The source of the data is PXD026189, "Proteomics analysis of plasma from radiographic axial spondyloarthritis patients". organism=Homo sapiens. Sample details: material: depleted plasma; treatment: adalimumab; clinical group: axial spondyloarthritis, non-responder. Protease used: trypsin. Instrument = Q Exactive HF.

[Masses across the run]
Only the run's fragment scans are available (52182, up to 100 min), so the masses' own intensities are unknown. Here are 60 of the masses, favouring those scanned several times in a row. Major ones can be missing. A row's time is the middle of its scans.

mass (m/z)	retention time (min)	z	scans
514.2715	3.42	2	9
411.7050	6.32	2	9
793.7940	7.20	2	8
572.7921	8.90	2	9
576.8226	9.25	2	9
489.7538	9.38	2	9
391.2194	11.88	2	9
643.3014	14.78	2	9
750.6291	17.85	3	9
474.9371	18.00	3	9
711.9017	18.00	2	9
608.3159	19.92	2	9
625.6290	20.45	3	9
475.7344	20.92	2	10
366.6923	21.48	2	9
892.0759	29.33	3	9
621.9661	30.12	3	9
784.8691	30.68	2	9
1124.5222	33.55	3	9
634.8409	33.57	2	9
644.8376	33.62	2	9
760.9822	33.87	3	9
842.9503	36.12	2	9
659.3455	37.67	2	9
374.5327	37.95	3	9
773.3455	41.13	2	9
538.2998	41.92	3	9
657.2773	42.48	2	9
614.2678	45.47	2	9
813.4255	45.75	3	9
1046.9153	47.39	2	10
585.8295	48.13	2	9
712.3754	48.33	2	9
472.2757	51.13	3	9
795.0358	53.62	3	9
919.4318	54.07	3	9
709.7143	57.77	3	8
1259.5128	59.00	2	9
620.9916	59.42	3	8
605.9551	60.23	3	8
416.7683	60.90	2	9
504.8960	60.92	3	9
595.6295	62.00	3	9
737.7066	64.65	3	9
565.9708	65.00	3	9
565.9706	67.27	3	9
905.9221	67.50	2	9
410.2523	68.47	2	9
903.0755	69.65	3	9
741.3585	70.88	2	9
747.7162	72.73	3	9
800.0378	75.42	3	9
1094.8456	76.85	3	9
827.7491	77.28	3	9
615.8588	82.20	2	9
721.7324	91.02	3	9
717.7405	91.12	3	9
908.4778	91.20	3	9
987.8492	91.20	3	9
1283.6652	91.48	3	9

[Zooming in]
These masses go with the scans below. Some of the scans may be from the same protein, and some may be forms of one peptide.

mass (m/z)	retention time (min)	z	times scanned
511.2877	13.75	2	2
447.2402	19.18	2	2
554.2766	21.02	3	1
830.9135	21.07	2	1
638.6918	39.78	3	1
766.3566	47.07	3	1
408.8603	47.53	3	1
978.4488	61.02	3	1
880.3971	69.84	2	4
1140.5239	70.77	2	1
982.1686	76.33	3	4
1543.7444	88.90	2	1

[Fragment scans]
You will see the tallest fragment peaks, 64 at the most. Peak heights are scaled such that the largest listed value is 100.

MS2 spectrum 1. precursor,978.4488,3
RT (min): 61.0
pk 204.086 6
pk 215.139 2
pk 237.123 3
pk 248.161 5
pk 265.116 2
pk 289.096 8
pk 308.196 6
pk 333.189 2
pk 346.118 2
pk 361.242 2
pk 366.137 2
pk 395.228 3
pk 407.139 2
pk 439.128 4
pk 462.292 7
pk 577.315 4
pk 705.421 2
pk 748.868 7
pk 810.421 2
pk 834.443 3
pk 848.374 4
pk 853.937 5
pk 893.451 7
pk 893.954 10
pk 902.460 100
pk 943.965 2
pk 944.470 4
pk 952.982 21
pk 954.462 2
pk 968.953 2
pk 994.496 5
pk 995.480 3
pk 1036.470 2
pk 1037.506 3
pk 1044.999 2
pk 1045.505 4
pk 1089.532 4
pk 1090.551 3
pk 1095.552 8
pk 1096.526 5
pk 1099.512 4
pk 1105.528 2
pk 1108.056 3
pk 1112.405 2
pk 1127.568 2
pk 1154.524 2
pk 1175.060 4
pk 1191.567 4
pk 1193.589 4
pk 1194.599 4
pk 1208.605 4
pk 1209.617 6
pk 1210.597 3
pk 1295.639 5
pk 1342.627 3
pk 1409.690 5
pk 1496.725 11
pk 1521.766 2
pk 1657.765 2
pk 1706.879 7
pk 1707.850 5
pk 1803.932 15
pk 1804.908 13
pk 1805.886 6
Marked peaks: 248.161 is y2, 361.242 is y3, 462.292 is y4, 577.315 is y5, 705.421 is y6, 834.443 is y7, 994.496 is y8, 1095.552 is y9, 1208.605 is y10, 1295.639 is y11, 1409.690 is y12, 1496.725 is y13, 748.868 is y13++, 1706.879 is y15, 853.937 is y15++, 1803.932 is y16, 902.460 is y16++, 952.982 is y17++, 1105.528 is y19++, 265.116 is b2, 893.451 is y16-H2O++, 893.954 is y16-NH3++, 943.965 is y17-H2O++, 944.470 is y17-NH3++, 1096.526 is y19-H2O++, 407.139 is b3-H2O, 1112.405 is b9-H2O, 237.123 is a2, 215.139 is int(LT), 289.096 is int(C(cam)Q), 308.196 is int(PPI), 346.118 is int(C(cam)QG), 395.228 is int(PPIS), 1209.617 is y10 iso1
Call: YTC(cam)QGNSW(diox)TPPISNSLTC(cam)EKDTLTK
Conf.: 0.80
Other candidates: none in contention
From: Complement component C6 (C6, P13671), if the peptide is right

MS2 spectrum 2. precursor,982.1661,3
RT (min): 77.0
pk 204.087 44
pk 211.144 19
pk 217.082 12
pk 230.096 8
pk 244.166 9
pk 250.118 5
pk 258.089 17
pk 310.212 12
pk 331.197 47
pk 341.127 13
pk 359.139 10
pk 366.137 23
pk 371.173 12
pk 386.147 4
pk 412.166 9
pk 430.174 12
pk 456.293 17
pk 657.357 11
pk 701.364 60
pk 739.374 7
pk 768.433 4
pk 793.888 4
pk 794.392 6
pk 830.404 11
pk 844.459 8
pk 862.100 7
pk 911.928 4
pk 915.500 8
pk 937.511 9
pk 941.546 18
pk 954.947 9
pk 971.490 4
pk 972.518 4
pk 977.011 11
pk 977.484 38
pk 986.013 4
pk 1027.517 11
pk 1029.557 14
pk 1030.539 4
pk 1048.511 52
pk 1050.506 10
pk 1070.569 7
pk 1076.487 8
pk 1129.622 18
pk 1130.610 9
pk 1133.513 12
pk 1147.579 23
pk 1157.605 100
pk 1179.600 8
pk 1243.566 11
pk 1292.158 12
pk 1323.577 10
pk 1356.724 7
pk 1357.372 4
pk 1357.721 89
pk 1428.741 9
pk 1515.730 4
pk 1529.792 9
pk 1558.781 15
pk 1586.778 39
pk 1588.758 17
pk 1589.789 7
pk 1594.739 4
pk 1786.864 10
Marked peaks: 331.197 is y3, 701.364 is y6, 830.404 is y7, 977.484 is y8, 1048.511 is y9, 1147.579 is y10, 1357.721 is y12, 1428.741 is y13, 1529.792 is y14, 1786.864 is y16, 456.293 is b4, 768.433 is b7, 915.500 is b8, 972.518 is b9, 1029.557 is b10, 1157.605 is b11, 1515.730 is b14, 1586.778 is b15, 793.888 is b15++, 1558.781 is a15, 211.144 is int(PL), 230.096 is int(PC(cam)-CO), 258.089 is int(PC(cam)), 310.212 is int(PLV), 341.127 is int(PC(cam)T-H2O), 359.139 is int(PC(cam)T), 371.173 is int(PC(cam)I), 386.147 is int(QPC(cam)), 430.174 is int(PC(cam)TA), 657.357 is int(PLVAFQ(deam)), 794.392 is b15++ iso1
Call: SVLRPSQFGGQPC(cam)TAPLVAFQ(deam)PC(cam)IPSK with an M+1 precursor
Conf.: 0.90
Other candidates: none in contention
From: Complement component C6 (C6, P13671)

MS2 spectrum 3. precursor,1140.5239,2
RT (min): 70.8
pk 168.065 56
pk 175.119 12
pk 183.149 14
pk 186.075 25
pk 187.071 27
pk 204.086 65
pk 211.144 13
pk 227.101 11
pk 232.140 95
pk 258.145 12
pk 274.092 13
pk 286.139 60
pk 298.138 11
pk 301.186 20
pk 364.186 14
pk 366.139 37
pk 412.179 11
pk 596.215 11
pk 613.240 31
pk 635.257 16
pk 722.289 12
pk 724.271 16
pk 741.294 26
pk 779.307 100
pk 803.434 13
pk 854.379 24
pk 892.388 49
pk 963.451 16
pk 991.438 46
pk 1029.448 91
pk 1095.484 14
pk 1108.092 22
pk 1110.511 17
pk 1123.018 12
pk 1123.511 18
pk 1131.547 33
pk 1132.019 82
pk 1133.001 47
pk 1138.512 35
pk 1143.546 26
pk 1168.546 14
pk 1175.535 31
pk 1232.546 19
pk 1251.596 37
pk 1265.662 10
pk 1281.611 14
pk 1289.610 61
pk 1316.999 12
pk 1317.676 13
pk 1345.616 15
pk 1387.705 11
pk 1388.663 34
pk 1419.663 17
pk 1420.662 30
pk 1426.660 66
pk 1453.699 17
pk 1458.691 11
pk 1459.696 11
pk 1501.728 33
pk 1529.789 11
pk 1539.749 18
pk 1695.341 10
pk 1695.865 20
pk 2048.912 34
Marked peaks: 175.119 is y1, 232.140 is y2, 635.257 is y5, 722.289 is y6, 779.307 is y7, 892.388 is y8, 1029.448 is y9, 1289.610 is y11, 1426.660 is y12, 1539.749 is y13, 613.240 is b5, 741.294 is b6, 854.379 is b7, 991.438 is b8, 1138.512 is b9, 1251.596 is b10, 1388.663 is b11, 1501.728 is b12, 2048.912 is b17, 596.215 is b5-NH3, 724.271 is b6-NH3, 963.451 is a8, 1110.511 is a9, 1132.019 is p-NH3++, 258.145 is int(IGS)
Call: C(pyrocam)LNNQQLHFLHIGSC(cam)QDGR
Conf.: 0.70
Other candidates: none in contention
From: Complement component C6 (C6, P13671), if the peptide is right

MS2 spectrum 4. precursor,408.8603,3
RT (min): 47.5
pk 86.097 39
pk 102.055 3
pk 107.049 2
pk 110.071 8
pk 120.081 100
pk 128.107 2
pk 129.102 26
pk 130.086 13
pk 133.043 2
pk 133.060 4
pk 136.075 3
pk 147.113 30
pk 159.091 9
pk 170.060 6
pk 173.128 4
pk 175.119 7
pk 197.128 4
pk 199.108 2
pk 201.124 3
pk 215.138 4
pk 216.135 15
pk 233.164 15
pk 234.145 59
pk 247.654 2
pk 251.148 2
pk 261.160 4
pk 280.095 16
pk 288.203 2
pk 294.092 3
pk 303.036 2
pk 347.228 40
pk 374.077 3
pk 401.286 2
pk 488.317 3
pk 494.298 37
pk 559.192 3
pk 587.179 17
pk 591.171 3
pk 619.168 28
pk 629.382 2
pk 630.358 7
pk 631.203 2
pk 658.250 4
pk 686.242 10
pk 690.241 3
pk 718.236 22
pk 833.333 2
Marked peaks: no ion series assigned
Call: unknown

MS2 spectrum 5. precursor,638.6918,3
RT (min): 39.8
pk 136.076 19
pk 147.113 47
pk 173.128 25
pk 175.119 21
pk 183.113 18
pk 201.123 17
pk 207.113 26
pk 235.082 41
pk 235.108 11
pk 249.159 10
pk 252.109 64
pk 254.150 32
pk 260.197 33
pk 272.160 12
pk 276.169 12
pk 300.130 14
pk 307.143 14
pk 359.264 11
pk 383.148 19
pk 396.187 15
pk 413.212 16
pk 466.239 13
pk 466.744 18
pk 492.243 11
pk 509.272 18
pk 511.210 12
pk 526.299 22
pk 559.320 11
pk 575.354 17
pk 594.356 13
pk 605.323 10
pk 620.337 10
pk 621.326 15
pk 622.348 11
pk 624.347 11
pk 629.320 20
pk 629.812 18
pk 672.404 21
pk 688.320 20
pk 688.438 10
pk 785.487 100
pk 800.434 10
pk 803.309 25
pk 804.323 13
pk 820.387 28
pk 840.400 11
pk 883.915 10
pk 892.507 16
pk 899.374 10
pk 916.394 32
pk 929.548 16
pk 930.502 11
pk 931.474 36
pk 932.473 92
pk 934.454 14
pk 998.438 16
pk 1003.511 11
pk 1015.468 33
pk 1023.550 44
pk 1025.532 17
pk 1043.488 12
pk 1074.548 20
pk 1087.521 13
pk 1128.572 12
Marked peaks: no ion series assigned
Call: unassigned

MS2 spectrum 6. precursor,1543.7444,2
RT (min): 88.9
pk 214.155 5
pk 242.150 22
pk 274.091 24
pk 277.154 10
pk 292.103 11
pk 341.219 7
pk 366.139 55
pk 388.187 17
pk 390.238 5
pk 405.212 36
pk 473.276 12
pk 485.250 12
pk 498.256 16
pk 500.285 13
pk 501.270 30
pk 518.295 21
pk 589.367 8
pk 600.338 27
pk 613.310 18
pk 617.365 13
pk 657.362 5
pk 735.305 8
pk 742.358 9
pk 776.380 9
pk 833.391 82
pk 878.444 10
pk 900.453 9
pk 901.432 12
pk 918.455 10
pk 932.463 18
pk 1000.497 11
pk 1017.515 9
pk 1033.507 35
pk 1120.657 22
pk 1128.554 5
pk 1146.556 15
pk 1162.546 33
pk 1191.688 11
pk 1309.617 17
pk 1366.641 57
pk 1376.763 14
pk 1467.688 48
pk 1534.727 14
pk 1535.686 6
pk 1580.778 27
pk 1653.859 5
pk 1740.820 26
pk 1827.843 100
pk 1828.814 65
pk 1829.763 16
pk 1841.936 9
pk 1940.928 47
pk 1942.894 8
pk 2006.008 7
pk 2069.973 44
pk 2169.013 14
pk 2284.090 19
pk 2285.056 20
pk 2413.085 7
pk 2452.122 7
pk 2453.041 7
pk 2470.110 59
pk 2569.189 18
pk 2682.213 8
Marked peaks: 485.250 is y3, 613.310 is y4, 776.380 is y5, 833.391 is y6, 932.463 is y7, 1033.507 is y8, 1162.546 is y9, 1309.617 is y10, 1366.641 is y11, 1467.688 is y12, 1580.778 is y13, 1740.820 is y14, 1827.843 is y15, 1940.928 is y16, 2069.973 is y17, 2169.013 is y18, 2284.090 is y19, 2413.085 is y20, 2470.110 is y21, 2569.189 is y22, 242.150 is b2, 405.212 is b3, 518.295 is b4, 617.365 is b5, 918.455 is b8, 1017.515 is b9, 1146.556 is b10, 2452.122 is y21-H2O, 388.187 is b3-NH3, 500.285 is b4-H2O, 501.270 is b4-NH3, 600.338 is b5-NH3, 657.362 is b6-NH3, 900.453 is b8-H2O, 901.432 is b8-NH3, 1000.497 is b9-NH3, 1128.554 is b10-H2O, 214.155 is a2, 589.367 is a5, 1534.727 is p-H2O++, 277.154 is int(LY), 390.238 is int(LYL)
Call: QLYLVGEDVEISC(cam)LTGFETVGYQYFR
Conf.: 0.99
Other candidates: none in contention
From: Complement component C6 (C6, P13671)

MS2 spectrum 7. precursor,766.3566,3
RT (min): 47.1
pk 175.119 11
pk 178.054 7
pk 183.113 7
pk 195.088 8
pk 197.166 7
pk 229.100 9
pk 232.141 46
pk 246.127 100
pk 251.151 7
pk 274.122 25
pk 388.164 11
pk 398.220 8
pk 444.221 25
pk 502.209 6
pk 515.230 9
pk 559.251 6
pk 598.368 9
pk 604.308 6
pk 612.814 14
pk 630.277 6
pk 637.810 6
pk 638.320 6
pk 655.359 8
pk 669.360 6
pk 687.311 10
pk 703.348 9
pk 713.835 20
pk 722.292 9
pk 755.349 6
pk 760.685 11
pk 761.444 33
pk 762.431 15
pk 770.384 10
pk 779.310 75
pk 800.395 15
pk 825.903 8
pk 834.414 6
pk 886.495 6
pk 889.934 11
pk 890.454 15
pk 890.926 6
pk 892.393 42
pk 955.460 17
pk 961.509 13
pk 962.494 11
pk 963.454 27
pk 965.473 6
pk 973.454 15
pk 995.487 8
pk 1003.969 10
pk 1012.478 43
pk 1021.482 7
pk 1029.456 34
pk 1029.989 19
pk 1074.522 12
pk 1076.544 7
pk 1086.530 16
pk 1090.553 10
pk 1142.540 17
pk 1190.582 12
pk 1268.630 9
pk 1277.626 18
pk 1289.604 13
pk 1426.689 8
Marked peaks: 175.119 is y1, 232.141 is y2, 722.292 is y6, 779.310 is y7, 892.393 is y8, 1029.456 is y9, 515.230 is y9++, 1142.540 is y10, 1289.604 is y11, 1426.689 is y12, 713.835 is y12++, 770.384 is y13++, 834.414 is y14++, 955.460 is y16++, 1012.478 is y17++, 274.122 is b2, 388.164 is b3, 502.209 is b4, 630.277 is b5, 1268.630 is b10, 703.348 is b11++, 825.903 is y14-NH3++, 889.934 is y15-NH3++, 1003.969 is y17-NH3++, 246.127 is a2, 760.685 is p-NH3+++, 251.151 is int(LH), 398.220 is int(LHF)
Call: C(cam)LNNQQLHFLHIGSC(cam)QDGR
Conf.: 0.90
Other candidates: none in contention
From: Complement component C6 (C6, P13671)

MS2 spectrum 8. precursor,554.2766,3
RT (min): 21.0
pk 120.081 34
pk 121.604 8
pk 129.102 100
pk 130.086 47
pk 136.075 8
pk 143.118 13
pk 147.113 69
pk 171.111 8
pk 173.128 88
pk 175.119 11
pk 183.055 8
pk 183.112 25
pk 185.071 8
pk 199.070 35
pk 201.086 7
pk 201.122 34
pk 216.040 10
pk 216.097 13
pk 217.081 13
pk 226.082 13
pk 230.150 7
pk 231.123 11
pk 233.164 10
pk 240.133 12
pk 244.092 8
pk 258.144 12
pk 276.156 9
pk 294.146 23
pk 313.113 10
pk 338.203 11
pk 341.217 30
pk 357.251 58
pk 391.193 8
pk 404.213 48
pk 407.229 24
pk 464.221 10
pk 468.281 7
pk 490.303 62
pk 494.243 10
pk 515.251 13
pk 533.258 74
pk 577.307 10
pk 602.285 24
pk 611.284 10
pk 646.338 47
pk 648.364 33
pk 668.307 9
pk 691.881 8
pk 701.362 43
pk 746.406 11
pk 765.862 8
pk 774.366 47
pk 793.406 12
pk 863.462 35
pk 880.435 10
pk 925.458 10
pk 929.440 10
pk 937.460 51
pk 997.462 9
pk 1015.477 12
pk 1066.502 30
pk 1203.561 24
Marked peaks: 147.113 is y1, 276.156 is y2, 404.213 is y4, 533.258 is y5, 646.338 is y6, 793.406 is y7, 880.435 is y8, 937.460 is y9, 1066.502 is y10, 1203.561 is y11, 602.285 is y11++, 774.366 is y14++, 201.122 is b2, 391.193 is b7++, 1015.477 is b9, 129.102 is y1-H2O, 130.086 is y1-NH3, 258.144 is y2-H2O, 515.251 is y5-H2O, 765.862 is y14-NH3++, 183.112 is b2-H2O, 577.307 is b5-H2O, 997.462 is b9-H2O, 173.128 is a2, 199.070 is int(SE-H2O), 201.086 is int(AE), 217.081 is int(SE), 120.081 is imm F
Call: LSEKHEGSFIQ(deam)GAEK
Conf.: 0.99
Other candidates: none in contention
From: Complement component C6 (C6, P13671)

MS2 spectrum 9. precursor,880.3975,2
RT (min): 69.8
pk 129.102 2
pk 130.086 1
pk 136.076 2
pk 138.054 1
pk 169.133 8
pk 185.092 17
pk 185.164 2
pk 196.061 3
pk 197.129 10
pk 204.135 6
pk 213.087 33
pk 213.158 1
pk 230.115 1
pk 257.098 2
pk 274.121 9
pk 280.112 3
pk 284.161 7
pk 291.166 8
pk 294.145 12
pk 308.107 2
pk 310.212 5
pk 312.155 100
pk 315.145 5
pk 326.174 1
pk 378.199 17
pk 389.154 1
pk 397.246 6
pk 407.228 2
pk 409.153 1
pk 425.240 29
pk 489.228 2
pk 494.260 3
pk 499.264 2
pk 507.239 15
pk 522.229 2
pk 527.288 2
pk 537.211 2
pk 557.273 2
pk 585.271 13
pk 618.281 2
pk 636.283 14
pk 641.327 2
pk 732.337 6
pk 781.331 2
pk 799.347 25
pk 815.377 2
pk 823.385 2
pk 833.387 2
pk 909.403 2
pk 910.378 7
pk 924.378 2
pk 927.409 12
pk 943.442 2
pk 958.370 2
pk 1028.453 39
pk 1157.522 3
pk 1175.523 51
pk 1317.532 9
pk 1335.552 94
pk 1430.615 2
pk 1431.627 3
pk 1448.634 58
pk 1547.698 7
Marked peaks: 204.135 is y2, 291.166 is y3, 378.199 is y4, 507.239 is y5, 636.283 is y6, 799.347 is y7, 927.409 is y8, 1028.453 is y9, 1175.523 is y10, 1335.552 is y11, 1448.634 is y12, 1547.698 is y13, 213.087 is b2, 312.155 is b3, 425.240 is b4, 585.271 is b5, 732.337 is b6, 833.387 is b7, 129.102 is y1-H2O, 130.086 is y1-NH3, 489.228 is y5-H2O, 781.331 is y7-H2O, 909.403 is y8-H2O, 910.378 is y8-NH3, 1317.532 is y11-H2O, 1430.615 is y12-H2O, 294.145 is b3-H2O, 407.228 is b4-H2O, 815.377 is b7-H2O, 943.442 is b8-H2O, 185.092 is a2, 284.161 is a3, 397.246 is a4, 557.273 is a5, 169.133 is int(PV-CO), 185.164 is int(VL-CO), 197.129 is int(PV), 213.158 is int(VL), 230.115 is int(TQ), 274.121 is int(LC(cam)), 280.112 is int(C(cam)F-CO), 308.107 is int(C(cam)F), 310.212 is int(PVL), 409.153 is int(C(cam)FT), 537.211 is int(C(cam)FTQ), 136.076 is imm Y, 1431.627 is y12-H2O iso1
Call: DPVLC(cam)FTQYEESSGK
Conf.: 0.99
Other candidates: none in contention
From: Properdin (CFP, P27918)

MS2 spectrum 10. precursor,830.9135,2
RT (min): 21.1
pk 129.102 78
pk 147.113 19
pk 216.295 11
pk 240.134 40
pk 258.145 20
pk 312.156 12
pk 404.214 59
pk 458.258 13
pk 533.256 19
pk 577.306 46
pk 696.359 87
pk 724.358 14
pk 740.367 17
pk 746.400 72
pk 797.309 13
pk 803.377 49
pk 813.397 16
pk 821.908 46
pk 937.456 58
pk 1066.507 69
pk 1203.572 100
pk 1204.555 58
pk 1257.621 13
The same neutral mass as scan 8, at another charge and at about the same time. Shared peaks include scan 8's y1, y4, y5, y9, y10 and y11.
Marked peaks: 147.113 is y1, 404.214 is y4, 533.256 is y5, 937.456 is y9, 1066.507 is y10, 1203.572 is y11, 458.258 is b4, 724.358 is b6, 1257.621 is b11, 129.102 is y1-H2O, 258.145 is y2-H2O, 312.156 is b3-H2O, 577.306 is b5-H2O, 821.908 is p-H2O++
Call: LSEKHEGSFIQ(deam)GAEK
Conf.: 0.90
Other candidates: none in contention
From: Complement component C6 (C6, P13671)

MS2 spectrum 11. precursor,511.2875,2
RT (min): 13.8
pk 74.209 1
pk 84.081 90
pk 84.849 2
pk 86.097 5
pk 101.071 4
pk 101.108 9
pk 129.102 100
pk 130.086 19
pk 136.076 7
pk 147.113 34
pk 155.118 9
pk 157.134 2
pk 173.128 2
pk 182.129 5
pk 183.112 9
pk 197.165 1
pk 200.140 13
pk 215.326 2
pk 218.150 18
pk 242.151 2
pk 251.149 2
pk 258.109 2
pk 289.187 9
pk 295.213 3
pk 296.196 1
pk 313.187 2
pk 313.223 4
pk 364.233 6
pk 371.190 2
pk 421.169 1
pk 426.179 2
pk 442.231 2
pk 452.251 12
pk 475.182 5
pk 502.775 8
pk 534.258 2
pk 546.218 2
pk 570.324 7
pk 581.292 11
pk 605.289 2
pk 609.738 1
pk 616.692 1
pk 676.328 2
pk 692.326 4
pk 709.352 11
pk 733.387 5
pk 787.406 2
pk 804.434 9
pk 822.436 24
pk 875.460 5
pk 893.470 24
Marked peaks: 147.113 is y1, 218.150 is y2, 289.187 is y3, 452.251 is y4, 581.292 is y5, 709.352 is y6, 822.436 is y7, 893.470 is y8, 200.140 is b2, 313.223 is b3, 570.324 is b5, 733.387 is b6, 875.460 is b8, 129.102 is y1-H2O, 130.086 is y1-NH3, 692.326 is y6-NH3, 182.129 is b2-H2O, 183.112 is b2-NH3, 295.213 is b3-H2O, 296.196 is b3-NH3, 787.406 is b7-NH3, 101.108 is a1, 502.775 is p-NH3++, 242.151 is int(LQ), 258.109 is int(QE), 313.187 is int(ALQ), 371.190 is int(LQE), 421.169 is int(QEY), 442.231 is int(ALQE), 534.258 is int(LQEY), 84.081 is imm K-NH3, 86.097 is imm L/I, 101.071 is imm Q, 136.076 is imm Y
Call: KALQEYAAK
Conf.: 0.99
Other candidates: none in contention
From: Complement component C6 (C6, P13671)

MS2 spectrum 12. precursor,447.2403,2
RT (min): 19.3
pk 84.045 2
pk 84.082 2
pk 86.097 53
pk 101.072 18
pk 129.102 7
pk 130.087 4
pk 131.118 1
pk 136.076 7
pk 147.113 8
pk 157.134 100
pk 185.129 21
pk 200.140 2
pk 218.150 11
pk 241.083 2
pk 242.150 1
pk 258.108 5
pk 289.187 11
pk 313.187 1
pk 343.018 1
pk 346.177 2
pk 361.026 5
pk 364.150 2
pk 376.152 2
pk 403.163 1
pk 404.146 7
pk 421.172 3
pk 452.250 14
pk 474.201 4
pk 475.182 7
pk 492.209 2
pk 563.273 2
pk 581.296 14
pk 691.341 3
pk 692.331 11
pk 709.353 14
Against scan 11, this peptide measures about 128.09 Da lighter. Shared peaks include scan 11's y1, y2, y3, y4, y5 and y6. Shifted by that mass: scan 11's b3 to 185.129 (b2 here).
Marked peaks: 147.113 is y1, 218.150 is y2, 289.187 is y3, 452.250 is y4, 581.296 is y5, 709.353 is y6, 185.129 is b2, 313.187 is b3, 129.102 is y1-H2O, 130.087 is y1-NH3, 200.140 is y2-H2O, 691.341 is y6-H2O, 692.331 is y6-NH3, 346.177 is y6-H2O++, 157.134 is a2, 242.150 is int(LQ), 258.108 is int(QE), 364.150 is int(EYA), 403.163 is int(QEY-H2O), 421.172 is int(QEY), 492.209 is int(QEYA), 84.045 is imm E-H2O, 84.082 is imm K-NH3, 86.097 is imm L/I, 101.072 is imm Q, 136.076 is imm Y
Call: ALQEYAAK
Conf.: 0.99
Other candidates: none in contention
From: Complement component C6 (C6, P13671)

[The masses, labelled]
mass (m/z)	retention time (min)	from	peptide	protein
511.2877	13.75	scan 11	KALQEYAAK	C6
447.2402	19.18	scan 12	ALQEYAAK	C6
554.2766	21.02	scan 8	LSEKHEGSFIQ(deam)GAEK	C6
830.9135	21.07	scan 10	LSEKHEGSFIQ(deam)GAEK	C6
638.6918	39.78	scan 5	not assigned	-
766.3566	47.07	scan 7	C(cam)LNNQQLHFLHIGSC(cam)QDGR	C6
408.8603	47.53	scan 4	not assigned	-
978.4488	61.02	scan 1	YTC(cam)QGNSW(diox)TPPISNSLTC(cam)EKDTLTK (uncertain)	C6, if the peptide is right
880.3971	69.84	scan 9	DPVLC(cam)FTQYEESSGK	CFP
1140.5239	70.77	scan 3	C(pyrocam)LNNQQLHFLHIGSC(cam)QDGR (uncertain)	C6, if the peptide is right
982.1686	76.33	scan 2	SVLRPSQFGGQPC(cam)TAPLVAFQ(deam)PC(cam)IPSK with an M+1 precursor	C6
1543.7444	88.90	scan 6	QLYLVGEDVEISC(cam)LTGFETVGYQYFR	C6

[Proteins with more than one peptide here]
- Scans 2, 6, 7, 8, 10, 11 and 12: 6 peptides of Complement component C6 (C6, P13671). These scans cover residues 105-131, 425-439, 509-517, 660-685 and 823-841 of its 934 residues. Scans 1 and 3 may belong here too.